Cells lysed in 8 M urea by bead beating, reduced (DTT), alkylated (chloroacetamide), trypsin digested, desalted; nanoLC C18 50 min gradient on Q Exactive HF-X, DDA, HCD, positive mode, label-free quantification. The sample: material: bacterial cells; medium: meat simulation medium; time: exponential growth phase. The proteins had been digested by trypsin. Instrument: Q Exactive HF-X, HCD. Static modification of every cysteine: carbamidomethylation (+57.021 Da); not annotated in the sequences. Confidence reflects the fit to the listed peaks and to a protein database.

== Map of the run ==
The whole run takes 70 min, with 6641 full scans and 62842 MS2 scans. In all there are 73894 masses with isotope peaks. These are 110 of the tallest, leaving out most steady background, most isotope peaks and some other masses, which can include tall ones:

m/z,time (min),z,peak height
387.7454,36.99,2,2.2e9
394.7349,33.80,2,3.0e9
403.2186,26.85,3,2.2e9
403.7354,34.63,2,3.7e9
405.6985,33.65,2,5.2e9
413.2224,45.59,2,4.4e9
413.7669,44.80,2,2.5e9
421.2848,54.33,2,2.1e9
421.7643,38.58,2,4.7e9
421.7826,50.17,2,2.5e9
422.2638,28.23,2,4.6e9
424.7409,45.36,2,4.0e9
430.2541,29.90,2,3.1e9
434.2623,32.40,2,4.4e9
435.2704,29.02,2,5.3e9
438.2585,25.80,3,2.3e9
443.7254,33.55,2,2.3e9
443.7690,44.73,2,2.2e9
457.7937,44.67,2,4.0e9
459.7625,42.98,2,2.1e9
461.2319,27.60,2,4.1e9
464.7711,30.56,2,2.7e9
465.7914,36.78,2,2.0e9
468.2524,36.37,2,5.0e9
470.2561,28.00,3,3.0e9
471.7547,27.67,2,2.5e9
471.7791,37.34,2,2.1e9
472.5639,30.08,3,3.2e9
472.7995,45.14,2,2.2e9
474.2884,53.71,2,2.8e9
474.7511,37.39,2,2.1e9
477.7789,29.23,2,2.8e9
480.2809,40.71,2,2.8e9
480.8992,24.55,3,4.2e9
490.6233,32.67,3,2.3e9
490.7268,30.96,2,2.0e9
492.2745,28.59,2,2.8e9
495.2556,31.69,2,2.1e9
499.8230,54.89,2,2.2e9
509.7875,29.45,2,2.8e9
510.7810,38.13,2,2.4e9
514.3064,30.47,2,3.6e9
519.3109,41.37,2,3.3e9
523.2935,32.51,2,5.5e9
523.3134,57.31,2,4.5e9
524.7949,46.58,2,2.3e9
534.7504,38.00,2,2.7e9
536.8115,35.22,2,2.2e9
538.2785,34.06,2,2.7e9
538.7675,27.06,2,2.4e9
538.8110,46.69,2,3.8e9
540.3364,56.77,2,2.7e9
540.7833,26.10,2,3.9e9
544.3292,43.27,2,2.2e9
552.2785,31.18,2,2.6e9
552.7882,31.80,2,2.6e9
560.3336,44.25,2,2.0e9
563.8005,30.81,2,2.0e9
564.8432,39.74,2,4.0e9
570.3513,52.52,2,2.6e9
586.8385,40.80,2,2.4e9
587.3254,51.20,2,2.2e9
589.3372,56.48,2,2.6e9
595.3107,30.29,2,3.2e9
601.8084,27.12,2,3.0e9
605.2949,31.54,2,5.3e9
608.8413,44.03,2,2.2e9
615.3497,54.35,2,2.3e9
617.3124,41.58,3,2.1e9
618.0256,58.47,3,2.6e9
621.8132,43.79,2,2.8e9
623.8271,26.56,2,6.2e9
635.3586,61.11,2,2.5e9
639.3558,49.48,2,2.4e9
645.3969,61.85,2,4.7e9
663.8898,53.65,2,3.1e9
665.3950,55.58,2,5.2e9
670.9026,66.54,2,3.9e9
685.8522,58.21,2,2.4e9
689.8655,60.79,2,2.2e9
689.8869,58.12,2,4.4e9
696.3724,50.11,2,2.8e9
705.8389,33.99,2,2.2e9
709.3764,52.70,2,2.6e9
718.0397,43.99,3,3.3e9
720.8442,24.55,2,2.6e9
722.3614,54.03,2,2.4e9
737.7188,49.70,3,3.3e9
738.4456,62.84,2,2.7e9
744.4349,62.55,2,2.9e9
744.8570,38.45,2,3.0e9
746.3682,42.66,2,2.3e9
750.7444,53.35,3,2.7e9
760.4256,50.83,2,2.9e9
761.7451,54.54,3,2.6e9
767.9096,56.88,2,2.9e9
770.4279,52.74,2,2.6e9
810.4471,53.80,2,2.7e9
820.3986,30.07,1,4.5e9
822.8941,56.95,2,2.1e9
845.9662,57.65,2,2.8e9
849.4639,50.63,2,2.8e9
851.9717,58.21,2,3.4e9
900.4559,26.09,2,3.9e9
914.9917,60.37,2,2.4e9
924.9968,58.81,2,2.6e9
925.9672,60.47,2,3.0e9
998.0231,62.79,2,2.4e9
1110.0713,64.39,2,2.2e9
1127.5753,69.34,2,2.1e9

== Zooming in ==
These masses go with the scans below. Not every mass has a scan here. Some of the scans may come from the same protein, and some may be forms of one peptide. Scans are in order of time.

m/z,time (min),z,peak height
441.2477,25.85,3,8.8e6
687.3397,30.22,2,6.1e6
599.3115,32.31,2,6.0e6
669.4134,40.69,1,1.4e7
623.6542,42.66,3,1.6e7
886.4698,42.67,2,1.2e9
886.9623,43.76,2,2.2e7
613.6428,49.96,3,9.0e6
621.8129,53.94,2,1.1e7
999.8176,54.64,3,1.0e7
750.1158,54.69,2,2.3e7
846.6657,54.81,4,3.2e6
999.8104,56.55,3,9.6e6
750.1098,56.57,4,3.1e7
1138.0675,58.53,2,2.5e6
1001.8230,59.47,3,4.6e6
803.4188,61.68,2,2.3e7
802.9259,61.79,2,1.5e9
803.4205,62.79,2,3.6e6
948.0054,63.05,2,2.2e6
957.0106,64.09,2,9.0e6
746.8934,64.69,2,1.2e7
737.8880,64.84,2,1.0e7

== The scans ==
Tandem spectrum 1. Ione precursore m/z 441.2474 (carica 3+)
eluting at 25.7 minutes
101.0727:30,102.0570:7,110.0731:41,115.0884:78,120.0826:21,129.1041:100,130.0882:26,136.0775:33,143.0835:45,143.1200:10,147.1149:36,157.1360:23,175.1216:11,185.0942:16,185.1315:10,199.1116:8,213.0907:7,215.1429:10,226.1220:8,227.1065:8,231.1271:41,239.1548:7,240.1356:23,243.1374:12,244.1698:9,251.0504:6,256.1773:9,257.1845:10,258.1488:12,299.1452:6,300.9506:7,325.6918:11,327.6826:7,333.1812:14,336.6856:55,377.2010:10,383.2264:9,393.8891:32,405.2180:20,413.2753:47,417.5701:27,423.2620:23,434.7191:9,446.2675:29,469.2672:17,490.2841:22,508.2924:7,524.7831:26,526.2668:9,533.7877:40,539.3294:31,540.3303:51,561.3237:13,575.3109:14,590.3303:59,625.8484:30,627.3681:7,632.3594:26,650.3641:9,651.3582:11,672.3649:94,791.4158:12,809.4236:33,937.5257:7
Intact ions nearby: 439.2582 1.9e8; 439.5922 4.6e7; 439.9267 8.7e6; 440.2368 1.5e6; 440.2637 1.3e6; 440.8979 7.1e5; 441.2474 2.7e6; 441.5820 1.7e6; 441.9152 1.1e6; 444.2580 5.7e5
What it could be:
* AAIEKHPELGEK (confidence 99%)
Source protein: Superoxide dismutase (RAK27_06305, A0AAW9JUK5)
Explained peaks: y1-H2O at 129.1041, y6 at 672.3649, a2 at 115.0884, y10++ at 590.3303, y6++ at 336.6856, b2 at 143.0835, imm(H) at 110.0731, y9++ at 533.7877, y1 at 147.1149, y7 at 809.4236, y10+++ at 393.8891, y11++ at 625.8484, y4 at 446.2675, y11+++ at 417.5701, y1-NH3 at 130.0882, b6-H2O at 632.3594, y9-H2O++ at 524.7831, int AI-CO at 157.1360, y7++ at 405.2180, y8++ at 469.2672, y3 at 333.1812, y5 at 575.3109, y7-H2O at 791.4158, y2-H2O at 258.1488, int IE at 243.1374, b6++ at 325.6918, int IE-CO at 215.1429, int AI at 185.1315, int PE at 227.1065, int PE-CO at 199.1116, imm(E) at 102.0570, int IEKH at 508.2924, y8 at 937.5257, y6-H2O++ at 327.6826

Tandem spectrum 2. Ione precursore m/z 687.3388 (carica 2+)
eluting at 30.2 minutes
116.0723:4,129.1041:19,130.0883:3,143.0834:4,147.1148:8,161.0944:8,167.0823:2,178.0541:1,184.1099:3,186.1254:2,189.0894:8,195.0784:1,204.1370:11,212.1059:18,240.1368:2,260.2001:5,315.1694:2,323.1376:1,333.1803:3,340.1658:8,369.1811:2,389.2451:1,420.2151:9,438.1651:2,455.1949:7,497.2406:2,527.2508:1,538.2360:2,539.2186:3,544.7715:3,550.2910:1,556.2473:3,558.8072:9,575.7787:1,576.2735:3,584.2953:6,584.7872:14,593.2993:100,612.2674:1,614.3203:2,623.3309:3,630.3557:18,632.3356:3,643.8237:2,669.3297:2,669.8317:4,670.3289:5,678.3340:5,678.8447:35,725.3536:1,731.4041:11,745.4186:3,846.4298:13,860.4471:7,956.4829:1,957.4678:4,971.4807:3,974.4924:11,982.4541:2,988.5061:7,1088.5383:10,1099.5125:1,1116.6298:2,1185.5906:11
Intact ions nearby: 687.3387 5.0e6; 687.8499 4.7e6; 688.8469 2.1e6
What it could be:
* STPNQDTPLSEGK (confidence 99%)
Source protein: Superoxide dismutase (RAK27_06305, A0AAW9JUK5)
Explained peaks: y11++ at 593.2993, y1-H2O at 129.1041, y6 at 630.3557, int PN at 212.1059, y11-NH3++ at 584.7872, y8 at 846.4298, y11 at 1185.5906, y9 at 974.4924, y7 at 731.4041, y2 at 204.1370, y10 at 1088.5383, y4 at 420.2151, a2 at 161.0944, y1 at 147.1148, b2 at 189.0894, int PNQ at 340.1658, int PNQD at 455.1949, y11-H2O++ at 584.2953, p-H2O++ at 678.3340, y9-NH3 at 957.4678, y3 at 333.1803, y1-NH3 at 130.0883, int PNQDT at 556.2473, int PN-CO at 184.1099, y10++ at 544.7715, y12++ at 643.8237, y2-H2O at 186.1254, y3-H2O at 315.1694, y9-H2O at 956.4829

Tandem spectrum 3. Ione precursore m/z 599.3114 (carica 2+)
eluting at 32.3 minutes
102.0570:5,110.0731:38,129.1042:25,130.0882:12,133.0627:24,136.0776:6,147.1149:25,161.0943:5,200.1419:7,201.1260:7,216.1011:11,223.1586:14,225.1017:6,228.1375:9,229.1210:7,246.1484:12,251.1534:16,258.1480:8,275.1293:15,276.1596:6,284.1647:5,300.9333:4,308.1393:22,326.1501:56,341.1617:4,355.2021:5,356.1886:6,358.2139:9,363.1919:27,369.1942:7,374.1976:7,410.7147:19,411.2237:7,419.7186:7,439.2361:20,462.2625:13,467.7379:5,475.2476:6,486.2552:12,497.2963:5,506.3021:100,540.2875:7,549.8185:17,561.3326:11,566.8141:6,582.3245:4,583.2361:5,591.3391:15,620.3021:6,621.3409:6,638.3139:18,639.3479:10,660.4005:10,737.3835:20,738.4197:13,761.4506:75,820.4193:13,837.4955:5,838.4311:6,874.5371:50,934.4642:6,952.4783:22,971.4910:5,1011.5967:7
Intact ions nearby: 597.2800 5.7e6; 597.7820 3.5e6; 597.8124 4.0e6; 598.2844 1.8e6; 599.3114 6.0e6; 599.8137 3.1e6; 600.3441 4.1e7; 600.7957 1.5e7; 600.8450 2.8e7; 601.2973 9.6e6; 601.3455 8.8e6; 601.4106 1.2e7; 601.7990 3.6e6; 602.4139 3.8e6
What it could be:
* HHVTYVTNLN (confidence 99%)
Source protein: Superoxide dismutase (RAK27_06305, A0AAW9JUK5)
Explained peaks: imm(H) at 110.0731, y1 at 133.0627, b8 at 952.4783, b6 at 737.3835, b7-H2O++ at 410.7147, b5 at 638.3139, b2 at 275.1293, b7-H2O at 820.4193, y2 at 246.1484, y2-H2O at 228.1375, b6++ at 369.1942, y2-NH3 at 229.1210, b3 at 374.1976, b7++ at 419.7186, b3-H2O at 356.1886, b5-H2O at 620.3021, b4 at 475.2476, imm(Y) at 136.0776, b8-H2O at 934.4642, b7 at 838.4311, b8-H2O++ at 467.7379

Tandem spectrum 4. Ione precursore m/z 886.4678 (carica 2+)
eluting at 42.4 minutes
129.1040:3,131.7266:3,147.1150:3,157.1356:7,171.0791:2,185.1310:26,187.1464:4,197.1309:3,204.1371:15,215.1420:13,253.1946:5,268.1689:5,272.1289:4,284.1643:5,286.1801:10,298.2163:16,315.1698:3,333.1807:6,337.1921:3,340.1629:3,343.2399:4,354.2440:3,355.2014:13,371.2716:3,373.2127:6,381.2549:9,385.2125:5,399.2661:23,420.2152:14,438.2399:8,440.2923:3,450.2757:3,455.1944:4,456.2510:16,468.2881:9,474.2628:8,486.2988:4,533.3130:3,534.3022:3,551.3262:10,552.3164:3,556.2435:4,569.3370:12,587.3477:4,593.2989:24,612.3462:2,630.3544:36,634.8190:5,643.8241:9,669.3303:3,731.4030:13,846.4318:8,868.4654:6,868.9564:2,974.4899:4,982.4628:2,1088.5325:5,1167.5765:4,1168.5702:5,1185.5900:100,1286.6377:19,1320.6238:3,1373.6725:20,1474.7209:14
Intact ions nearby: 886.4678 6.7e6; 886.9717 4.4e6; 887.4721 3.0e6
Relative to scan 2, this peptide measures about 398.26 Da heavier. Shared peaks include scan 2's y6, y7, y8, y9, y10, y11, y11++ and y12++. Moved by the same mass: scan 2's b2 to 587.3477 (b6 here).
What it could be:
* LAITSTPNQDTPLSEGK (confidence 99%)
Source protein: Superoxide dismutase (RAK27_06305, A0AAW9JUK5)
Explained peaks: y11 at 1185.5900, y6 at 630.3544, b2 at 185.1310, y11++ at 593.2989, b4 at 399.2661, y13 at 1373.6725, y12 at 1286.6377, b3 at 298.2163, y2 at 204.1371, y4 at 420.2152, y14 at 1474.7209, y7 at 731.4030, int IT at 215.1420, b6-H2O at 569.3370, int AIT at 286.1801, b5-H2O at 468.2881, y12++ at 643.8241, b4-H2O at 381.2549, y8 at 846.4318, a2 at 157.1356, y3 at 333.1807, int AITS at 373.2127, y10 at 1088.5325, y11-NH3 at 1168.5702, int AIT-H2O at 268.1689, y12-H2O++ at 634.8190, b6 at 587.3477, y11-H2O at 1167.5765, int IT-CO at 187.1464, int PNQDT at 556.2435, y9 at 974.4899, int PNQD at 455.1944, b5 at 486.2988, y1-H2O at 129.1040, y1 at 147.1150, a4 at 371.2716, y3-H2O at 315.1698, int IT-H2O at 197.1309, y6-H2O at 612.3462

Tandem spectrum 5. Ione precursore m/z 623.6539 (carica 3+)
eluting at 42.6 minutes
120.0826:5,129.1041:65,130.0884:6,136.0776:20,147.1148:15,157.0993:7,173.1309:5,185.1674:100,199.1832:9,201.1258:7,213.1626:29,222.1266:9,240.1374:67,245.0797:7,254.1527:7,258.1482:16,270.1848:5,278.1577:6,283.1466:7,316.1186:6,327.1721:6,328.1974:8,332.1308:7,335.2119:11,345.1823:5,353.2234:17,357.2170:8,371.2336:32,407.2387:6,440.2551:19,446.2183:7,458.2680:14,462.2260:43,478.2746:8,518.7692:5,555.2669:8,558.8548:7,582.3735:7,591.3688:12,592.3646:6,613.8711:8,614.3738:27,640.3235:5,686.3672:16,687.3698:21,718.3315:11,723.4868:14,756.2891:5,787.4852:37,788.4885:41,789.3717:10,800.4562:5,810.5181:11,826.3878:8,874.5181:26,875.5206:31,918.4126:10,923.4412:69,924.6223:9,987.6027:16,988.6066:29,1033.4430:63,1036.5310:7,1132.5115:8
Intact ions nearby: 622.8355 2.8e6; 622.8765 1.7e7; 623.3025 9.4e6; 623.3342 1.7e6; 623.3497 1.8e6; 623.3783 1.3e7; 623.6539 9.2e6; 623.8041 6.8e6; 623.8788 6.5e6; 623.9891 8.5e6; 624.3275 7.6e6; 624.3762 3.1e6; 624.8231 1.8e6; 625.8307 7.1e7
What it could be:
* VGGNYAASLLPGEEAHQR (confidence 90%)
Source protein: Branched-chain-amino-acid aminotransferase (RAK27_12515, A0AAW9KBE7)
Explained peaks: y8 at 923.4412, a2 at 129.1041, y8++ at 462.2260, imm(Y) at 136.0776, y7 at 826.3878, y9 at 1036.5310, b2 at 157.0993, int GEE at 316.1186, y9++ at 518.7692, y5 at 640.3235
Looks chimeric with: EKLSPVLAM[Oxidation]IK/2 at m/z 622.87, with y1 at 147.1148, b2 at 258.1482, b3 at 371.2336, y3 at 407.2387, b4 at 458.2680, y4 at 478.2746, y7 at 787.4852, y8 at 874.5181, y9 at 987.6027

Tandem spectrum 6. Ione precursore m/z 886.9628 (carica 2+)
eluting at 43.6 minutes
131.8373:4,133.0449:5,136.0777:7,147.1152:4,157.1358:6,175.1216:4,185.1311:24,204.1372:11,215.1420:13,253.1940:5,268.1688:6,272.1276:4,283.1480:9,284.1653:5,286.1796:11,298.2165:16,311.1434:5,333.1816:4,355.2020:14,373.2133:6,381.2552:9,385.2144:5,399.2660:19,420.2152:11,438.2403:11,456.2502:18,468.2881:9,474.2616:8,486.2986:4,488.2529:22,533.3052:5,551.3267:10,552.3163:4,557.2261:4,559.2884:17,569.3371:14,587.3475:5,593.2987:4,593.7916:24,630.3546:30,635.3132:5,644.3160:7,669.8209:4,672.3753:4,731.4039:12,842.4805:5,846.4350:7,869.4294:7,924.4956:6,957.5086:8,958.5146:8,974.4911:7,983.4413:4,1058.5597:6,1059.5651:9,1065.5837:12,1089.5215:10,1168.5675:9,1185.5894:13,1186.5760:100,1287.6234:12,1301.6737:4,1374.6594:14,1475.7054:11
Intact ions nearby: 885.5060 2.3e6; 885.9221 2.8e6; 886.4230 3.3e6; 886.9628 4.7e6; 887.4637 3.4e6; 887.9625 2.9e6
Against scan 4, this peptide measures about 0.99 Da heavier. Shared peaks include that scan's y1, y2, y3, y4, y6, y7, y8 and y9. Shifted by that mass, divided by the ion's charge: that scan's y10 to 1089.5215, y11 to 1186.5760, y11++ to 593.7916, y12 to 1287.6234, y12++ to 644.3160.
What it could be:
* LAITSTPN[Deamidated]QDTPLSEGK (confidence 98%)
Source protein: Superoxide dismutase (RAK27_06305, A0AAW9JUK5)
Explained peaks: y11 at 1186.5760, y6 at 630.3546, y11++ at 593.7916, b2 at 185.1311, b4 at 399.2660, b3 at 298.2165, y13 at 1374.6594, b6-H2O at 569.3371, int IT at 215.1420, y7 at 731.4039, y12 at 1287.6234, int AIT at 286.1796, y14 at 1475.7054, y4 at 420.2152, y2 at 204.1372, y10 at 1089.5215, y11-H2O at 1168.5675, b5-H2O at 468.2881, b4-H2O at 381.2552, y12++ at 644.3160, y9 at 974.4911, y8 at 846.4350, int AITS at 373.2133, int AIT-H2O at 268.1688, a2 at 157.1358, y5 at 533.3052, y12-H2O++ at 635.3132, b6 at 587.3475, b5 at 486.2986, y3 at 333.1816, int PN[Deamidated]QDT at 557.2261, y1 at 147.1152

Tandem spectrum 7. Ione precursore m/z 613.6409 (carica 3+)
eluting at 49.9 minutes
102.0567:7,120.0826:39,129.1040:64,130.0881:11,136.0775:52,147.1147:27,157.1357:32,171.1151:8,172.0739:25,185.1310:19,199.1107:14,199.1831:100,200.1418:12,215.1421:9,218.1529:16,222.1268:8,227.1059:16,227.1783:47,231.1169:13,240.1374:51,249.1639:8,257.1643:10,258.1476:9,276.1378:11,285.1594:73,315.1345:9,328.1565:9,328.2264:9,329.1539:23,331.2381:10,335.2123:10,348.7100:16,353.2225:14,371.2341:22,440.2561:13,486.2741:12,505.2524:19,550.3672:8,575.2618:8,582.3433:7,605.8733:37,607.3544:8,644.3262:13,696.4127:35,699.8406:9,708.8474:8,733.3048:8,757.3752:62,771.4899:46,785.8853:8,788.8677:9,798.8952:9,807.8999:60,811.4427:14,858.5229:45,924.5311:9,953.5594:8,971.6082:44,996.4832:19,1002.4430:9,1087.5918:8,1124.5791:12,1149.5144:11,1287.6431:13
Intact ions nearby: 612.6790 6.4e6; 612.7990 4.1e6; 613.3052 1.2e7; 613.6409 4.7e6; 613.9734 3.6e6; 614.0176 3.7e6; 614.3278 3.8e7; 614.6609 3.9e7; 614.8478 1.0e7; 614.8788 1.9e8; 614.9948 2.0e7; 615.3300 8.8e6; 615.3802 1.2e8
What it could be:
* QFSDCIYLDPITHTK picked at isotope +1 (confidence 98%)
Source protein: Branched-chain-amino-acid aminotransferase (RAK27_12515, A0AAW9KBE7)
Explained peaks: y1-H2O at 129.1040, imm(Y) at 136.0775, imm(F) at 120.0826, y6 at 696.4127, y1 at 147.1147, y6++ at 348.7100, y7 at 811.4427, y4 at 486.2741, y1-NH3 at 130.0881, b2 at 276.1378, y8 at 924.5311, b6-H2O at 733.3048, y9 at 1087.5918

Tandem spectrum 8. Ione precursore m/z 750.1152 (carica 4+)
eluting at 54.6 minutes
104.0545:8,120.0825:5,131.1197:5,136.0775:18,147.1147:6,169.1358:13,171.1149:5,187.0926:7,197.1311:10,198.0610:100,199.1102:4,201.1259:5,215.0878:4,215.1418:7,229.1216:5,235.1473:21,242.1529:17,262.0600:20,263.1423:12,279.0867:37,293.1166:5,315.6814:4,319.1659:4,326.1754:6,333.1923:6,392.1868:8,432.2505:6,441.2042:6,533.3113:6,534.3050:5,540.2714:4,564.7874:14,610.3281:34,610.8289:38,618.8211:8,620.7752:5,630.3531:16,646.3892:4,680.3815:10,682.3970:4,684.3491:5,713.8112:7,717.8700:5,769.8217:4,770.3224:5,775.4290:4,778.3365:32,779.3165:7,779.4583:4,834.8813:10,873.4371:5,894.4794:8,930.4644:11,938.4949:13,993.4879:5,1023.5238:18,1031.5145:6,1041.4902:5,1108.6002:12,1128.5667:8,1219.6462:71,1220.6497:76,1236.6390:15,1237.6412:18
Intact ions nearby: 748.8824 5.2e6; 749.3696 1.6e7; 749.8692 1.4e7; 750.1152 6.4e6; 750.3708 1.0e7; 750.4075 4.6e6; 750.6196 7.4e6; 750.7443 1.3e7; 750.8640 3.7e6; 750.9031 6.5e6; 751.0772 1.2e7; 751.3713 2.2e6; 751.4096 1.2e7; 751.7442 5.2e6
What it could be:
* NNGGGHANHSFFWEILSPTGGGEPTGEVK picked at isotope +1 (confidence 90%)
Source protein: Superoxide dismutase (RAK27_06305, A0AAW9JUK5)
Explained peaks: b14++ at 778.3365, y6 at 630.3531, y12++ at 564.7874, y10 at 930.4644, b15++ at 834.8813, y12 at 1128.5667, b13++ at 713.8112, y1 at 147.1147, y11 at 1031.5145, y4 at 432.2505, b12++ at 620.7752, y9 at 873.4371, imm(F) at 120.0825, b14-NH3++ 13C at 770.3224, b14-NH3++ at 769.8217, y6++ at 315.6814

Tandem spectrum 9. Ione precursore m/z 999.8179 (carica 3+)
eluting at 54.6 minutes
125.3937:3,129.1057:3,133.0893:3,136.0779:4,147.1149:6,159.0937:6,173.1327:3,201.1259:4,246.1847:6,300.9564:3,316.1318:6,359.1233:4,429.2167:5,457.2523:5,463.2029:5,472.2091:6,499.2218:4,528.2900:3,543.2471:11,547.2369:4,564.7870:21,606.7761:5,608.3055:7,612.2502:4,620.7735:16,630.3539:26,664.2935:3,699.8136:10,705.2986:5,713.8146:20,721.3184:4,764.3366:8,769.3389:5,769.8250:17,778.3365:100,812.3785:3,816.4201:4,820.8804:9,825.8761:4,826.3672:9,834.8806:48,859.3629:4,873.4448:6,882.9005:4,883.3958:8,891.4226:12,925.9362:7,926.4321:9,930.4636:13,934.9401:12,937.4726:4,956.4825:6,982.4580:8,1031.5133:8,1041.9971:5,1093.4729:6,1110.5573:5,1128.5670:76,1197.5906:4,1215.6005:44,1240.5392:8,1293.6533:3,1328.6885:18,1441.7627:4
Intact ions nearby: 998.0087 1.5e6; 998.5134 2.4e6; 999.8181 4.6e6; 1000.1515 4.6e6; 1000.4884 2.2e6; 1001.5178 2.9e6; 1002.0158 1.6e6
What it could be:
* NNGGGHANHSFFWEILSPTGGGEPTGEVK picked at isotope +1 (confidence 99%)
Source protein: Superoxide dismutase (RAK27_06305, A0AAW9JUK5)
Explained peaks: b14++ at 778.3365, y12 at 1128.5670, b15++ at 834.8806, y13 at 1215.6005, y6 at 630.3539, y12++ at 564.7870, b13++ at 713.8146, y14 at 1328.6885, b14-NH3++ at 769.8250, b12++ at 620.7735, y10 at 930.4636, b17++ at 934.9401, b16++ at 891.4226, b17-NH3++ at 926.4321, b15-NH3++ at 826.3672, y11 at 1031.5133, b12 at 1240.5392, b16-NH3++ 13C at 883.3958, y13++ at 608.3055, b17-H2O++ at 925.9362, b11 at 1093.4729, y9 at 873.4448, y2 at 246.1847, y1 at 147.1149, int WE at 316.1318, imm(W) at 159.0937, y12-H2O at 1110.5573, b13-NH3++ at 705.2986, int WEI at 429.2167, int FWE at 463.2029, b15-H2O++ at 825.8761, y15 at 1441.7627, int PTGGGE at 499.2218, b11++ at 547.2369, int LS at 201.1259, y8 at 816.4201, y13-H2O at 1197.5906, b16-NH3++ at 882.9005, b9 at 859.3629

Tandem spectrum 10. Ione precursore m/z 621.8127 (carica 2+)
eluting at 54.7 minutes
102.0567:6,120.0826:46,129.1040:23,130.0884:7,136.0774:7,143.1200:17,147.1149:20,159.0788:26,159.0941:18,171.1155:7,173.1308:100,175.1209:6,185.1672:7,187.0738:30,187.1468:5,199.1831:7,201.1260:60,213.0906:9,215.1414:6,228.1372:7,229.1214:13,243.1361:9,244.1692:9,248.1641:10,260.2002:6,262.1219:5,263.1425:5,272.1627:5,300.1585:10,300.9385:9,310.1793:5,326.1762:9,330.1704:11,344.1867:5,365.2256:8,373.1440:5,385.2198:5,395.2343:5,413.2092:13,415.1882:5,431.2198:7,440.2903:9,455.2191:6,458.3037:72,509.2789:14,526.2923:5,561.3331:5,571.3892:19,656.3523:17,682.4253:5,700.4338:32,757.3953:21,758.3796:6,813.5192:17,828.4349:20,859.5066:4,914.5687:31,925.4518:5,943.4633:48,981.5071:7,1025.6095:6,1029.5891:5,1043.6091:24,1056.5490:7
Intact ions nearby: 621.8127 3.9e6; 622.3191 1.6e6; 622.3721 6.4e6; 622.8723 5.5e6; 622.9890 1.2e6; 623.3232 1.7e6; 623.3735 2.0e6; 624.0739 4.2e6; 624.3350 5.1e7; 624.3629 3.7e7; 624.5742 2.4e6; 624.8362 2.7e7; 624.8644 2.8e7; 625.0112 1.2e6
What it could be:
* DAIDATFGSFAK (confidence 99%)
Source protein: Superoxide dismutase (RAK27_06305, A0AAW9JUK5)
Explained peaks: y2-NH3 at 201.1260, y9 at 943.4633, imm(F) at 120.0826, b2 at 187.0738, a2 at 159.0788, y1-H2O at 129.1040, y7 at 757.3953, y8 at 828.4349, y1 at 147.1149, y6 at 656.3523, y5 at 509.2789, b3 at 300.1585, y3 at 365.2256, y10 at 1056.5490, y1-NH3 at 130.0884, a3 at 272.1627, y9-H2O at 925.4518, b4 at 415.1882

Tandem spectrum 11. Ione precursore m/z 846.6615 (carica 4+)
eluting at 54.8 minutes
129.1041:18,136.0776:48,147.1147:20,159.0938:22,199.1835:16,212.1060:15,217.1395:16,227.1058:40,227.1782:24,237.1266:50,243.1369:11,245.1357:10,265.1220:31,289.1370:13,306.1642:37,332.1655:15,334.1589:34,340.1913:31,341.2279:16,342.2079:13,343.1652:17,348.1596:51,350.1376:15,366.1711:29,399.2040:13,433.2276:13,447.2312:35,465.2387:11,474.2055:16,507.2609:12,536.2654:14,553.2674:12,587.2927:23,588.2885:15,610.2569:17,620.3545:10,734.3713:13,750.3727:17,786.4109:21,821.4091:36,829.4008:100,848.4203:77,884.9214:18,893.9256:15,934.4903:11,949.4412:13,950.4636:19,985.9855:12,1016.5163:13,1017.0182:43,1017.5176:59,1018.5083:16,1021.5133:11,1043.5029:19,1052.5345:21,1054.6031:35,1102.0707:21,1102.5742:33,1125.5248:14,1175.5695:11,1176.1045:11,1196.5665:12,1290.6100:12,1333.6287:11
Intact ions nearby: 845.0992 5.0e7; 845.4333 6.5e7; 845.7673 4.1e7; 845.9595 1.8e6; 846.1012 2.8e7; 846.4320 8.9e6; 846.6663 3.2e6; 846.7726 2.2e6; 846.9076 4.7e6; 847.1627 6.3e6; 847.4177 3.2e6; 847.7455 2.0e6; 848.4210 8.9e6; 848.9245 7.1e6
What it could be:
* TYTVPELPYAYDALEPNIDAETMHLHHDK (confidence 99%)
Source protein: Superoxide dismutase (RAK27_06305, A0AAW9JUK5)
Explained peaks: y14++ at 829.4008, b3-H2O at 348.1596, a2 at 237.1266, imm(Y) at 136.0776, b4-H2O at 447.2312, b2 at 265.1220, int PEL at 340.1913, b3 at 366.1711, y6 at 786.4109, y1 at 147.1147, y16++ at 950.4636, y18++ at 1043.5029, y15-H2O++ at 884.9214, y1-H2O at 129.1041, int NID at 343.1652, int PYAYD at 610.2569, y8 at 1018.5083, int AYD at 350.1376, y15++ at 893.9256, int PYA at 332.1655, y4 at 536.2654, y3 at 399.2040, y22++ at 1290.6100, y17++ at 985.9855, y14+++ at 553.2674, b4 at 465.2387

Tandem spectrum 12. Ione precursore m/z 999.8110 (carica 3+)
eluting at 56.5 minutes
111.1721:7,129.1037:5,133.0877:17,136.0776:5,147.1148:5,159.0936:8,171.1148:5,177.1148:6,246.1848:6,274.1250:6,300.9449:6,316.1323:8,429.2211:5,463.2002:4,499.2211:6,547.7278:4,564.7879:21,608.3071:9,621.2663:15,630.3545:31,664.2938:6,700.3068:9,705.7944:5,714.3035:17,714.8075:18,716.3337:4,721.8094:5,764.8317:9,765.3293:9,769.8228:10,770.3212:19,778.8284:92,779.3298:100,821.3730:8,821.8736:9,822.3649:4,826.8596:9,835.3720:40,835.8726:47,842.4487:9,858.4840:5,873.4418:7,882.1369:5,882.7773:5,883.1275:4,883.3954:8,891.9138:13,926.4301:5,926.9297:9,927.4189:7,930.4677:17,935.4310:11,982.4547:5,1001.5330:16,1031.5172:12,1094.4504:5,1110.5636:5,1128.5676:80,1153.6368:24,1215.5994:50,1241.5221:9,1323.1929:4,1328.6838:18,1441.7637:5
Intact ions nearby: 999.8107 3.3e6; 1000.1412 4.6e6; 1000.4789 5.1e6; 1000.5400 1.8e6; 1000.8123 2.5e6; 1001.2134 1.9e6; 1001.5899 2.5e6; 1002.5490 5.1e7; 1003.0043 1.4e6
What it could be:
* NN[Deamidated]GGGHANHSFFWEILSPTGGGEPTGEVK (confidence 75%)
* N[Deamidated]NGGGHANHSFFWEILSPTGGGEPTGEVK (confidence 5%)
* NNGGGHAN[Deamidated]HSFFWEILSPTGGGEPTGEVK (confidence 5%)
These differ only in where the modification sits.
Source protein: Superoxide dismutase (RAK27_06305, A0AAW9JUK5)
Explained peaks (best match): b14++ 13C at 779.3298, b14++ at 778.8284, y12 at 1128.5676, y13 at 1215.5994, b15++ 13C at 835.8726, b15++ at 835.3720, y6 at 630.3545, y12++ at 564.7879, b14-NH3++ at 770.3212, b13++ 13C at 714.8075, y14 at 1328.6838, b13++ at 714.3035, y10 at 930.4677, b12++ at 621.2663, b16++ at 891.9138, y11 at 1031.5172, b17++ at 935.4310, b14-H2O++ at 769.8228, b15-NH3++ at 826.8596, b12 at 1241.5221, y13++ at 608.3071, b17-H2O++ 13C at 926.9297, imm(W) at 159.0936, b16-NH3++ at 883.3954, int WE at 316.1323, y9 at 873.4418, int PTGGGE at 499.2211, y2 at 246.1848, b17-H2O++ at 926.4301, y1 at 147.1148, y15 at 1441.7637, b11 at 1094.4504, b13-NH3++ at 705.7944, int WEI at 429.2211, y12-H2O at 1110.5636, y1-H2O at 129.1037, int FWE at 463.2002, b11++ at 547.7278

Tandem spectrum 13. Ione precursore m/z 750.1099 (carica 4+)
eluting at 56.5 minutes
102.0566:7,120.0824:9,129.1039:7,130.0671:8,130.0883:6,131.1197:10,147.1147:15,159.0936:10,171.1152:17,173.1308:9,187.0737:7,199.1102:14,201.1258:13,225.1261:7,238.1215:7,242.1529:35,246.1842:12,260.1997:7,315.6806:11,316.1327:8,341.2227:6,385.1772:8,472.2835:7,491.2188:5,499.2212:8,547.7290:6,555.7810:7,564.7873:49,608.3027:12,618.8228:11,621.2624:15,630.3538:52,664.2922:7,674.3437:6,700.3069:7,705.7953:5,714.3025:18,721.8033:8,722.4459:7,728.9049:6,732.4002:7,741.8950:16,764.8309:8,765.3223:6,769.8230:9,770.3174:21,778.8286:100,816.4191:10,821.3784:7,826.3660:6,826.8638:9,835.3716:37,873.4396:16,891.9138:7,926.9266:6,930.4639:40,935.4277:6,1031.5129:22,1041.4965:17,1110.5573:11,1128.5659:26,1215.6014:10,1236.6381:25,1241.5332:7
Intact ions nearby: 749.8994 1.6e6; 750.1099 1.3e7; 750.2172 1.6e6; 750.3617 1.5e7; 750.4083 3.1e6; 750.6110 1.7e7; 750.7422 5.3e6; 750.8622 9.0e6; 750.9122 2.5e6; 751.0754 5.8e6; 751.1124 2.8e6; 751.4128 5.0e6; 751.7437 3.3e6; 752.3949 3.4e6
What it could be:
* NN[Deamidated]GGGHANHSFFWEILSPTGGGEPTGEVK (confidence 85%)
* NNGGGHAN[Deamidated]HSFFWEILSPTGGGEPTGEVK (confidence 10%)
* N[Deamidated]NGGGHANHSFFWEILSPTGGGEPTGEVK (confidence 5%)
These differ only in where the modification sits.
Source protein: Superoxide dismutase (RAK27_06305, A0AAW9JUK5)
Explained peaks (best match): b14++ at 778.8286, y6 at 630.3538, y12++ at 564.7873, y10 at 930.4639, b15++ at 835.3716, y12 at 1128.5659, y11 at 1031.5129, b14-NH3++ at 770.3174, b13++ at 714.3025, int PT-CO at 171.1152, y9 at 873.4396, b12++ at 621.2624, y1 at 147.1147, int PT at 199.1102, int LS at 201.1258, y2 at 246.1842, y13++ at 608.3027, y6++ at 315.6806, y12-H2O at 1110.5573, imm(W) at 159.0936, y8 at 816.4191, y13 at 1215.6014, int LS-CO at 173.1308, b14-H2O++ at 769.8230, imm(F) at 120.0824, b15-NH3++ at 826.8638, int WE at 316.1327, int PTGGGE at 499.2212, int GEPT at 385.1772, y12-H2O++ at 555.7810, b16++ at 891.9138, imm(E) at 102.0566, y1-H2O at 129.1039, b12 at 1241.5332, int GE at 187.0737, b15-H2O++ at 826.3660, b17++ at 935.4277, y1-NH3 at 130.0883, b11++ at 547.7290, b13-NH3++ at 705.7953

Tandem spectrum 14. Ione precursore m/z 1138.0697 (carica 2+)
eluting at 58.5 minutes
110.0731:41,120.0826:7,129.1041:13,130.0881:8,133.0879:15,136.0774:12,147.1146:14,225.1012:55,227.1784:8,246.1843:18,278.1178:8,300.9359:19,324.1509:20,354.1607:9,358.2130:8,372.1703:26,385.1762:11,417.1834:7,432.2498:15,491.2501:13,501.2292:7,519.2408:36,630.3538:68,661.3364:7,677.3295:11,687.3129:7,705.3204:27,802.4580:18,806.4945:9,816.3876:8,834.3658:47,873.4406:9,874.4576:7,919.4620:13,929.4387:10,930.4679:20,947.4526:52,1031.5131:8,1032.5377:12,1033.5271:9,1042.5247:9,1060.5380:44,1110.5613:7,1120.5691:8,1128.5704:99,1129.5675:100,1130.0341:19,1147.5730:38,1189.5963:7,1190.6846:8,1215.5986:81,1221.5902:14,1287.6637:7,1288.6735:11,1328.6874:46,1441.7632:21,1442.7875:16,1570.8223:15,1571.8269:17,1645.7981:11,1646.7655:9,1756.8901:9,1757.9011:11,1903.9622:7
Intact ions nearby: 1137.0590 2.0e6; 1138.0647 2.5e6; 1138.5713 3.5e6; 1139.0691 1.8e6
Compared with scan 13, this peptide measures about 722.29 Da lighter. Shared peaks include scan 13's y1, y2, y6, y9, y10, y11, y12 and y13. Shifted by that mass: that scan's b12 to 519.2408 (b4 here).
What it could be:
* HSFFWEILSPTGGGEPTGEVK (confidence 99%)
Source protein: Superoxide dismutase (RAK27_06305, A0AAW9JUK5)
Explained peaks: b9-H2O at 1129.5675, y12 at 1128.5704, y13 at 1215.5986, y6 at 630.3538, b2 at 225.1012, b7 at 947.4526, b6 at 834.3658, y14 at 1328.6874, b8 at 1060.5380, imm(H) at 110.0731, b9 at 1147.5730, b4 at 519.2408, b5 at 705.3204, b3 at 372.1703, y15 at 1441.7632, y10 at 930.4679, y2 at 246.1843, y16 13C at 1571.8269, y16 at 1570.8223, y4 at 432.2498, y1 at 147.1146, y1-H2O at 129.1041, a7 at 919.4620, a8 at 1032.5377, int GEPT at 385.1762, a5 at 677.3295, y17 13C at 1757.9011, b15 at 1645.7981, b7-H2O at 929.4387, y9 at 873.4406, y17 at 1756.8901, b8-H2O at 1042.5247, b3-H2O at 354.1607, y11 at 1031.5131, y1-NH3 at 130.0881, int IL at 227.1784, imm(F) at 120.0826, b5-H2O at 687.3129, y18 at 1903.9622, y12-H2O at 1110.5613, b4-H2O at 501.2292

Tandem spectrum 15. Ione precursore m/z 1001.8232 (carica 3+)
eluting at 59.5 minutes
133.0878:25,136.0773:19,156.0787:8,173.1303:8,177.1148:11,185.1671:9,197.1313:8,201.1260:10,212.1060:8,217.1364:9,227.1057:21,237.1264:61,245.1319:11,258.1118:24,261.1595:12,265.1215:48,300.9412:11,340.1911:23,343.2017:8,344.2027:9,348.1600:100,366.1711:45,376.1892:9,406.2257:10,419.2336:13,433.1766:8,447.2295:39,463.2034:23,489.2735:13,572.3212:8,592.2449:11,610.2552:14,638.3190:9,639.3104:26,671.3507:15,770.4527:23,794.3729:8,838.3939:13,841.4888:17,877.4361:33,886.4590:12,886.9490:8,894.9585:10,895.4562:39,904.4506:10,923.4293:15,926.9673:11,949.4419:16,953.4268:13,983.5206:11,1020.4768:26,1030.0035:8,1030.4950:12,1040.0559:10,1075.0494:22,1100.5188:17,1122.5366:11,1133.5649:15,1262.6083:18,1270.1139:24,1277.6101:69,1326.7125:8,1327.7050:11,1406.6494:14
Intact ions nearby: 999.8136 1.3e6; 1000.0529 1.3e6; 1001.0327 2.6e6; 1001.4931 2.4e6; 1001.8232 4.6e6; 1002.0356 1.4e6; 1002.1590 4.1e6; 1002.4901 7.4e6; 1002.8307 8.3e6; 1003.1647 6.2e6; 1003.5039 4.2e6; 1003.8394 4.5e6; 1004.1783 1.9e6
Relative to scan 11, the neutral mass is about 380.17 Da lighter. The peaks in common include that scan's b2 and b3. Shifted by that mass, divided by the ion's charge: that scan's y14++ to 639.3104 (y11++ here), y22++ to 1100.5188 (y19++ here).
What it could be:
* TYTVPELPYAYDALEPNIDAETMHLH (confidence 90%)
Source protein: Superoxide dismutase (RAK27_06305, A0AAW9JUK5)
Explained peaks: b3-H2O at 348.1600, y11 at 1277.6101, a2 at 237.1264, b2 at 265.1215, b3 at 366.1711, b4-H2O at 447.2295, y11++ at 639.3104, y22++ at 1270.1139, int PEL at 340.1911, int PE at 227.1057, imm(Y) at 136.0773, y19++ at 1100.5188, int PELPYA at 671.3507, int PYAYD at 610.2552, y12 at 1406.6494, y8 at 953.4268, y7 at 838.3939, int TV at 201.1260, y3 at 406.2257, y5 at 638.3190, int VP at 197.1313, y1 at 156.0787, int TV-CO at 173.1303, int PN at 212.1060

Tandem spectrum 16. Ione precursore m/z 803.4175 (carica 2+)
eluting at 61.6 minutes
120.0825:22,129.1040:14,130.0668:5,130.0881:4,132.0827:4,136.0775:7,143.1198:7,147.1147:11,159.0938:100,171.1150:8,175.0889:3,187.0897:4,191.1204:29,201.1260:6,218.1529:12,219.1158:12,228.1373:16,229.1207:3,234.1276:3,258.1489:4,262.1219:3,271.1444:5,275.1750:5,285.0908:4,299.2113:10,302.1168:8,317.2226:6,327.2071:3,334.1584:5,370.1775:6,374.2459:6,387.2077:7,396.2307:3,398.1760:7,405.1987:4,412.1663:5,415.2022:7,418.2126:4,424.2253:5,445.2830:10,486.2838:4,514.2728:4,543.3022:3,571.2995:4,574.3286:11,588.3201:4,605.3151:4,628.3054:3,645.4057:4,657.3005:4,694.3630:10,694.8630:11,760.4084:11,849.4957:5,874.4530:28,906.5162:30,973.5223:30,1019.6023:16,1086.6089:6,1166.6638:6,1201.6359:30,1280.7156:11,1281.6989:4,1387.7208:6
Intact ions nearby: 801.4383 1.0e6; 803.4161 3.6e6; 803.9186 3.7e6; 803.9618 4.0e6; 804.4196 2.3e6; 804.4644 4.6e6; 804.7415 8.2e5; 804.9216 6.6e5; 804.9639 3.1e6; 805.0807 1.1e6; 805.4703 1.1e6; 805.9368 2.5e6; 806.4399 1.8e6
What it could be:
* AFWN[Deamidated]LVNWEQVAK (confidence 99%)
Source protein: Superoxide dismutase (RAK27_06305, A0AAW9JUK5)
Explained peaks: imm(W) at 159.0938, y10 at 1201.6359, y8 at 973.5223, a2 at 191.1204, y7 at 874.4530, imm(F) at 120.0825, int QV at 228.1373, y1-H2O at 129.1040, b2 at 219.1158, y2 at 218.1529, y1 at 147.1147, y5 at 574.3286, y6 at 760.4084, y11++ 13C at 694.8630, y11++ at 694.3630, y4 at 445.2830, y3-H2O at 299.2113, int WN[Deamidated] at 302.1168, int VA at 171.1150, int VA-CO at 143.1198, int WN[Deamidated]L at 415.2022, y11 at 1387.7208, y3 at 317.2226, y9 at 1086.6089, y2-NH3 at 201.1260, int FW at 334.1584, b3 at 405.1987, y1-NH3 at 130.0881, int WN[Deamidated]LV at 514.2728, int LVN at 327.2071, int N[Deamidated]L at 229.1207

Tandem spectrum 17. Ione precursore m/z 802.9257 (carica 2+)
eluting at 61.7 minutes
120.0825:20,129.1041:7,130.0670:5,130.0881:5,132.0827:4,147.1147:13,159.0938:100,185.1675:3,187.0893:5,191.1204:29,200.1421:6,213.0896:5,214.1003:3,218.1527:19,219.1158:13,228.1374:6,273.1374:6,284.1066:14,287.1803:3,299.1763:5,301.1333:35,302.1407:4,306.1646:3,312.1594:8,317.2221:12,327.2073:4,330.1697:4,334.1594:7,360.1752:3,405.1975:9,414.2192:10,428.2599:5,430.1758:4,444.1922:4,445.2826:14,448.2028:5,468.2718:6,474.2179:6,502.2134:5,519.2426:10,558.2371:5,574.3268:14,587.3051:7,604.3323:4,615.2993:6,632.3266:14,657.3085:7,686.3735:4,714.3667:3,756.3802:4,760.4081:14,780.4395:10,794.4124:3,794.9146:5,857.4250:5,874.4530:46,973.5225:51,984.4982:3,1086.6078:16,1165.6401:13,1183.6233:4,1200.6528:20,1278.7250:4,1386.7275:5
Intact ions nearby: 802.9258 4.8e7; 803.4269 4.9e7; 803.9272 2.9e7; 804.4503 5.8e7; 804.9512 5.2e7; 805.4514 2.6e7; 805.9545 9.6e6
Relative to scan 16, the neutral mass is about 0.98 Da lighter. Shared peaks include scan 16's y2, y3, y4, y5, y6, y7, y8 and y9. Moved by the same mass: that scan's y10 to 1200.6528, y11 to 1386.7275.
What it could be:
* AFWNLVNWEQVAK (confidence 99%)
Source protein: Superoxide dismutase (RAK27_06305, A0AAW9JUK5)
Explained peaks: imm(W) at 159.0938, y8 at 973.5225, y7 at 874.4530, int WN at 301.1333, a2 at 191.1204, imm(F) at 120.0825, y10 at 1200.6528, y2 at 218.1527, y9 at 1086.6078, y5 at 574.3268, y4 at 445.2826, y6 at 760.4081, b5 at 632.3266, y1 at 147.1147, b2 at 219.1158, y3 at 317.2221, b4 at 519.2426, int WNL at 414.2192, b3 at 405.1975, y1-H2O at 129.1041, int FW at 334.1594, b5-NH3 at 615.2993, int WN-CO at 273.1374, int NL at 228.1374, y2-H2O at 200.1421, int FWN at 448.2028, y1-NH3 at 130.0881, int QVA at 299.1763, int NWEQ at 558.2371, y11 at 1386.7275, y4-NH3 at 428.2599, b4-NH3 at 502.2134, y7-NH3 at 857.4250, p-NH3++ 13C at 794.9146, a5 at 604.3323, int NLV at 327.2073, int WEQ at 444.1922, int NWE at 430.1758, y10-NH3 at 1183.6233, b6-NH3 at 714.3667, p-NH3++ at 794.4124, int FW-CO at 306.1646

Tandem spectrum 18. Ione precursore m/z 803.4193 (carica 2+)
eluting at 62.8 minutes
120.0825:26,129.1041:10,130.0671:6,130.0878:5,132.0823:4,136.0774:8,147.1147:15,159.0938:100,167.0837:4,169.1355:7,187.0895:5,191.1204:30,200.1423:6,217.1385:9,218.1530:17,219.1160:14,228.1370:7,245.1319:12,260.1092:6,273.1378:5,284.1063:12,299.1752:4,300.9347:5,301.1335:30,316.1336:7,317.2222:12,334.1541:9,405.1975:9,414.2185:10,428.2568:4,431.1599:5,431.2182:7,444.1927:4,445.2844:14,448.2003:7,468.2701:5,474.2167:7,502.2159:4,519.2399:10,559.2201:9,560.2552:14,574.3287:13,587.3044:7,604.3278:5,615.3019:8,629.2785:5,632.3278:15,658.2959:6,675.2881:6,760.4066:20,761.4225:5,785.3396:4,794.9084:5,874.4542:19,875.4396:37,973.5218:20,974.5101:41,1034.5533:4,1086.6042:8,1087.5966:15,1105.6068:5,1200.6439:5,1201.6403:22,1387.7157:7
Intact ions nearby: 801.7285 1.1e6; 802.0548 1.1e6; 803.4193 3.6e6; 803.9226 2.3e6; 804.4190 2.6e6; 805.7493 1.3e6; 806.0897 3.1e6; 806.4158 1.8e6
Same precursor as scan 16. A modification may sit on another residue here, which would move the fragments between the two sites. The peaks in common include that scan's y1, y2, y3, y4, y5, y6, y10 and y11.
What it could be:
* AFWNLVN[Deamidated]WEQVAK (confidence 98%)
Source protein: Superoxide dismutase (RAK27_06305, A0AAW9JUK5)
Explained peaks: imm(W) at 159.0938, y8 at 974.5101, y7 at 875.4396, int WN at 301.1335, a2 at 191.1204, imm(F) at 120.0825, y10 at 1201.6403, y6 at 760.4066, y2 at 218.1530, b5 at 632.3278, y9 at 1087.5966, y1 at 147.1147, y4 at 445.2844, b2 at 219.1160, y5 at 574.3287, y3 at 317.2222, b4 at 519.2399, y1-H2O at 129.1041, int WNL at 414.2185, int N[Deamidated]WEQ at 559.2201, b3 at 405.1975, b5-NH3 at 615.3019, int WE at 316.1336, y11 at 1387.7157, int NL at 228.1370, y2-H2O at 200.1423, p-NH3++ at 794.9084, int WN-CO at 273.1378, y1-NH3 at 130.0878, int N[Deamidated]WE at 431.1599, y4-NH3 at 428.2568, int WEQ at 444.1927, int QVA at 299.1752, b4-NH3 at 502.2159

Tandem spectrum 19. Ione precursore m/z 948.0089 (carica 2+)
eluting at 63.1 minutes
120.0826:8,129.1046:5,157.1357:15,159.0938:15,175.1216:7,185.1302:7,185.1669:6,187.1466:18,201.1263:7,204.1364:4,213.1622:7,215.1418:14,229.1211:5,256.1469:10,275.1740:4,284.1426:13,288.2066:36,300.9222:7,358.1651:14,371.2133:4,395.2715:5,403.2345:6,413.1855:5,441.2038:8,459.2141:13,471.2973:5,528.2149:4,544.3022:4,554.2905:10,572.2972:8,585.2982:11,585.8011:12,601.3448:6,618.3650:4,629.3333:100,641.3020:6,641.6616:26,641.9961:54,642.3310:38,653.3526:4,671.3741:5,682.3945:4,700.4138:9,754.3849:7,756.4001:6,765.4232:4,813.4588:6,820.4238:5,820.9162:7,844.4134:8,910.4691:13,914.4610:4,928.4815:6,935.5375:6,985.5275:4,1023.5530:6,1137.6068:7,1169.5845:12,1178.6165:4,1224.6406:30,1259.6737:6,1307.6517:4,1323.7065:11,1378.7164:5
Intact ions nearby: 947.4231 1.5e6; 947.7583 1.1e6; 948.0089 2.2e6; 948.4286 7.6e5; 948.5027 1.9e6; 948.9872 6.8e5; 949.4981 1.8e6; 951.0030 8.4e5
What it could be:
* TIEDLVSNLD[Dehydrated]AIPEDIR (confidence 90%)
Source protein: Superoxide dismutase (RAK27_06305, A0AAW9JUK5)
Explained peaks: y5 at 629.3333, y2 at 288.2066, y11 at 1224.6406, a2 at 187.1466, int AI-CO at 157.1357, b2 at 215.1418, int IED at 358.1651, b4 at 459.2141, y8 at 910.4691, y12 at 1323.7065, b5-H2O at 554.2905, b5 at 572.2972, b4-H2O at 441.2038, y1 at 175.1216, y10 at 1137.6068, int AI at 185.1302, int DL-CO at 201.1263, int LV at 213.1622, y9 at 1023.5530, y7 at 813.4588, y3 at 403.2345, int LV-CO at 185.1669, b6 at 671.3741, int DL at 229.1211, b6-H2O at 653.3526, b9 at 985.5275, a5 at 544.3022

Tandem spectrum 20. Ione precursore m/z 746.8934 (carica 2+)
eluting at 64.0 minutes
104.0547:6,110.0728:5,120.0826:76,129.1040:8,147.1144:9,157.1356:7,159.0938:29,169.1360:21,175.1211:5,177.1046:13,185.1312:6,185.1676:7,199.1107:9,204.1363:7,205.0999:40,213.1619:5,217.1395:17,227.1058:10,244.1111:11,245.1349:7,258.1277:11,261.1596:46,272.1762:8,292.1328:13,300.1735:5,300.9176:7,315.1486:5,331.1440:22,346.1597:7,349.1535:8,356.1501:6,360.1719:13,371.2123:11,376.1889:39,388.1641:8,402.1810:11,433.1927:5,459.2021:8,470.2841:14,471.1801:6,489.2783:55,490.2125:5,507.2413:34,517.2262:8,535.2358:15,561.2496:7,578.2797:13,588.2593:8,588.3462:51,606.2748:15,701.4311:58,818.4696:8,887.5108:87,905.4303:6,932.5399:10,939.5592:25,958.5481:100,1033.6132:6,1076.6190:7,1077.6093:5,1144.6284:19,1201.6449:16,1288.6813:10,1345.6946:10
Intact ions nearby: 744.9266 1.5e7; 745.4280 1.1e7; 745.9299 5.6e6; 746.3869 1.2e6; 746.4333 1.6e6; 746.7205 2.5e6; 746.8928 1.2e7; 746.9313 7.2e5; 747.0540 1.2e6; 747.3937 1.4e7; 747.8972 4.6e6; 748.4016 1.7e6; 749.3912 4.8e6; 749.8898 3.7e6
What it could be:
* FGSGWAWLVLDGGK (confidence 99%)
Source protein: Superoxide dismutase (RAK27_06305, A0AAW9JUK5)
Explained peaks: y9 at 958.5481, y8 at 887.5108, imm(F) at 120.0826, y7 at 701.4311, y5 at 489.2783, y6 at 588.3462, y3 at 261.1596, b2 at 205.0999, y4 at 376.1889, a5 at 507.2413, imm(W) at 159.0938, b4-H2O at 331.1440, y10 at 1144.6284, y11 at 1201.6449, b5 at 535.2358, b6 at 606.2748, int AWLV at 470.2841, a2 at 177.1046, a6 at 578.2797, b3 at 292.1328, int AWL at 371.2123, int GW at 244.1111, int SGWA at 402.1810, int WA at 258.1277, y12 at 1288.6813, y13 at 1345.6946, y1 at 147.1144, b4 at 349.1535, int GSGW at 388.1641, y1-H2O at 129.1040, b5-H2O at 517.2262, b6-H2O at 588.2593, int LV-CO at 185.1676, y2 at 204.1363, b8 at 905.4303, int LV at 213.1619, int GWA at 315.1486, int WL at 300.1735

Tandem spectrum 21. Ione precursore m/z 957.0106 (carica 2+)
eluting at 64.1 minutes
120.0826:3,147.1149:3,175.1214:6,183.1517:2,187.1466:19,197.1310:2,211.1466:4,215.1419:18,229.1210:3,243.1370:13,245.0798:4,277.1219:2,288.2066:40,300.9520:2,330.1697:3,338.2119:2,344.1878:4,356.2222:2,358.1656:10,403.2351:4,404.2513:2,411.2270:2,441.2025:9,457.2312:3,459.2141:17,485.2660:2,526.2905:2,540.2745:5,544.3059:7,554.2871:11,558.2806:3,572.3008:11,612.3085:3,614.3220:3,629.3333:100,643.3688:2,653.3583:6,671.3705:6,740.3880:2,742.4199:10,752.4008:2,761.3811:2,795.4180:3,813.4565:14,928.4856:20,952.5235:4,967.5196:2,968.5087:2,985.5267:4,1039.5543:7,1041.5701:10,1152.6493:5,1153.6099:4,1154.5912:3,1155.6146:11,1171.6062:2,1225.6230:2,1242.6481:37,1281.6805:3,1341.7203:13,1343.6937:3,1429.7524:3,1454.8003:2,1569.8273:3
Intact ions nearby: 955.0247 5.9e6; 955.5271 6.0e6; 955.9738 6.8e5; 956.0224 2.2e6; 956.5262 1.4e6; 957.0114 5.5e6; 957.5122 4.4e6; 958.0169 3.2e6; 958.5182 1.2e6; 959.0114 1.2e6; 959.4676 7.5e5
Compared with scan 19, this peptide measures about 18.00 Da heavier. The peaks in common include that scan's b5, b6, b9, y1, y2, y3, y5 and y7. Moved by the same mass: scan 19's y8 to 928.4856, y9 to 1041.5701, y10 to 1155.6146, y11 to 1242.6481, y12 to 1341.7203.
What it could be:
* TIEDLVSNLDAIPEDIR (confidence 99%)
Source protein: Superoxide dismutase (RAK27_06305, A0AAW9JUK5)
Explained peaks: y5 at 629.3333, y2 at 288.2066, y11 at 1242.6481, y8 at 928.4856, a2 at 187.1466, b2 at 215.1419, b4 at 459.2141, y7 at 813.4565, int IE at 243.1370, y12 at 1341.7203, b5 at 572.3008, b5-H2O at 554.2871, y10 at 1155.6146, int IED at 358.1656, y9 at 1041.5701, y6 at 742.4199, b4-H2O at 441.2025, a5 at 544.3059, y1 at 175.1214, b6-H2O at 653.3583, b6 at 671.3705, y3 at 403.2351, int ED at 245.0798, b9 at 985.5267, int IP at 211.1466, b3 at 344.1878, y14 at 1569.8273, y5-NH3 at 612.3085, int DL at 229.1210, b2-H2O at 197.1310, y11-NH3 at 1225.6230, y13 at 1454.8003, int IP-CO at 183.1517, b7-H2O at 740.3880, int AIPE at 411.2270, b9-NH3 at 968.5087, b11 at 1171.6062, b9-H2O at 967.5196

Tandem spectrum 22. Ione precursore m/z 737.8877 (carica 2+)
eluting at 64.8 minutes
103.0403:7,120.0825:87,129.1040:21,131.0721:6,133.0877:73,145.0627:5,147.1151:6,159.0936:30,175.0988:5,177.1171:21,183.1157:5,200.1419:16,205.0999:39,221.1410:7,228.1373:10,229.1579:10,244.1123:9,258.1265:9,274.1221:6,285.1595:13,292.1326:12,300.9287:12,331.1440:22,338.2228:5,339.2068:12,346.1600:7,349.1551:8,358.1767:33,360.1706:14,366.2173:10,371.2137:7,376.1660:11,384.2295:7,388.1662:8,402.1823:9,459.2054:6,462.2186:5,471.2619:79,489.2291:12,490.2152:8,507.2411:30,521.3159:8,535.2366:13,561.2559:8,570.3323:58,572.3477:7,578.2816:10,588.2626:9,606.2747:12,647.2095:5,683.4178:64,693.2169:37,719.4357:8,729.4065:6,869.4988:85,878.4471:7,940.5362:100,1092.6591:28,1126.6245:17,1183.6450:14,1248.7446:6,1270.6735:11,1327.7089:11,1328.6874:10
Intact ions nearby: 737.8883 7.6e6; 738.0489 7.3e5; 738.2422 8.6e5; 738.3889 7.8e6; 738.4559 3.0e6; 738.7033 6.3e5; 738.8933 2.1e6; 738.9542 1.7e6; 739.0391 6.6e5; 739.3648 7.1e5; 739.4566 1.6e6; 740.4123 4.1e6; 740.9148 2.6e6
Compared with scan 20, the neutral mass is about 18.01 Da lighter. Recurring here: scan 20's b2, b3, b4, b5, b6 and y1. Shifted by that mass: that scan's y4 to 358.1767, y5 to 471.2619, y6 to 570.3323, y7 to 683.4178, y8 to 869.4988.
What it could be:
* FGSGWAWLVLD[Dehydrated]GGK (confidence 85%)
Source protein: Superoxide dismutase (RAK27_06305, A0AAW9JUK5)
Explained peaks: y9 at 940.5362, imm(F) at 120.0825, y8 at 869.4988, y5 at 471.2619, y7 at 683.4178, y6 at 570.3323, b2 at 205.0999, y4 at 358.1767, a5 at 507.2411, imm(W) at 159.0936, b4-H2O at 331.1440, y1-H2O at 129.1040, y10 at 1126.6245, y11 at 1183.6450, b5 at 535.2366, b6 at 606.2747, b3 at 292.1326, y12 at 1270.6735, a6 at 578.2816, b6-H2O at 588.2626, int GW at 244.1123, int WA at 258.1265, int SGWA at 402.1823, b4 at 349.1551, int GSGW at 388.1662, int AWL at 371.2137, y1 at 147.1151, b3-H2O at 274.1221, int GS at 145.0627

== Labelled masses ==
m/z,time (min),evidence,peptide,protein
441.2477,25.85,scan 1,AAIEKHPELGEK,Superoxide dismutase (A0AAW9JUK5)
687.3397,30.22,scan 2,STPNQDTPLSEGK,Superoxide dismutase (A0AAW9JUK5)
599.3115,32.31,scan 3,HHVTYVTNLN,Superoxide dismutase (A0AAW9JUK5)
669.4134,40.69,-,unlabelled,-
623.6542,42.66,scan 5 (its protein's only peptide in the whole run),VGGNYAASLLPGEEAHQR,Branched-chain-amino-acid aminotransferase (A0AAW9KBE7) (rests on one peptide)
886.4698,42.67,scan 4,LAITSTPNQDTPLSEGK,Superoxide dismutase (A0AAW9JUK5)
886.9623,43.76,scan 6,LAITSTPN[Deamidated]QDTPLSEGK,Superoxide dismutase (A0AAW9JUK5)
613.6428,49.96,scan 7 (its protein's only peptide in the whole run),QFSDCIYLDPITHTK picked at isotope +1,Branched-chain-amino-acid aminotransferase (A0AAW9KBE7) (rests on one peptide)
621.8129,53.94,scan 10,DAIDATFGSFAK,Superoxide dismutase (A0AAW9JUK5)
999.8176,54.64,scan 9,NNGGGHANHSFFWEILSPTGGGEPTGEVK picked at isotope +1,Superoxide dismutase (A0AAW9JUK5)
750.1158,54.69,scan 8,NNGGGHANHSFFWEILSPTGGGEPTGEVK picked at isotope +1,Superoxide dismutase (A0AAW9JUK5)
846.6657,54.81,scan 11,TYTVPELPYAYDALEPNIDAETMHLHHDK,Superoxide dismutase (A0AAW9JUK5)
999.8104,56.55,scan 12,NN[Deamidated]GGGHANHSFFWEILSPTGGGEPTGEVK (site uncertain),Superoxide dismutase (A0AAW9JUK5)
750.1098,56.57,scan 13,NN[Deamidated]GGGHANHSFFWEILSPTGGGEPTGEVK (site uncertain),Superoxide dismutase (A0AAW9JUK5)
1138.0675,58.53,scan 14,HSFFWEILSPTGGGEPTGEVK,Superoxide dismutase (A0AAW9JUK5)
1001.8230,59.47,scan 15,TYTVPELPYAYDALEPNIDAETMHLH,Superoxide dismutase (A0AAW9JUK5)
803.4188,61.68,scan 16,AFWN[Deamidated]LVNWEQVAK,Superoxide dismutase (A0AAW9JUK5)
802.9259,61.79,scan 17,AFWNLVNWEQVAK,Superoxide dismutase (A0AAW9JUK5)
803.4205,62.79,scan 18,AFWNLVN[Deamidated]WEQVAK,Superoxide dismutase (A0AAW9JUK5)
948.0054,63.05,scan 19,TIEDLVSNLD[Dehydrated]AIPEDIR,Superoxide dismutase (A0AAW9JUK5)
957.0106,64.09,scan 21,TIEDLVSNLDAIPEDIR,Superoxide dismutase (A0AAW9JUK5)
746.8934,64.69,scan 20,FGSGWAWLVLDGGK,Superoxide dismutase (A0AAW9JUK5)
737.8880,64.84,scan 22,FGSGWAWLVLD[Dehydrated]GGK,Superoxide dismutase (A0AAW9JUK5)

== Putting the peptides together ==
- Scans 1, 2, 3, 4, 6, 8, 9, 10, 11, 12, 13, 14, 15, 16, 17, 18, 19, 20, 21 and 22: 12 peptides of Superoxide dismutase (RAK27_06305, A0AAW9JUK5). These scans cover residues 2-69, 74-114, 127-157 and 184-196 of its 202 residues.
- Scans 5 and 7: 2 peptides of Branched-chain-amino-acid aminotransferase (RAK27_12515, A0AAW9KBE7). These scans cover residues 185-217 of its 339 residues.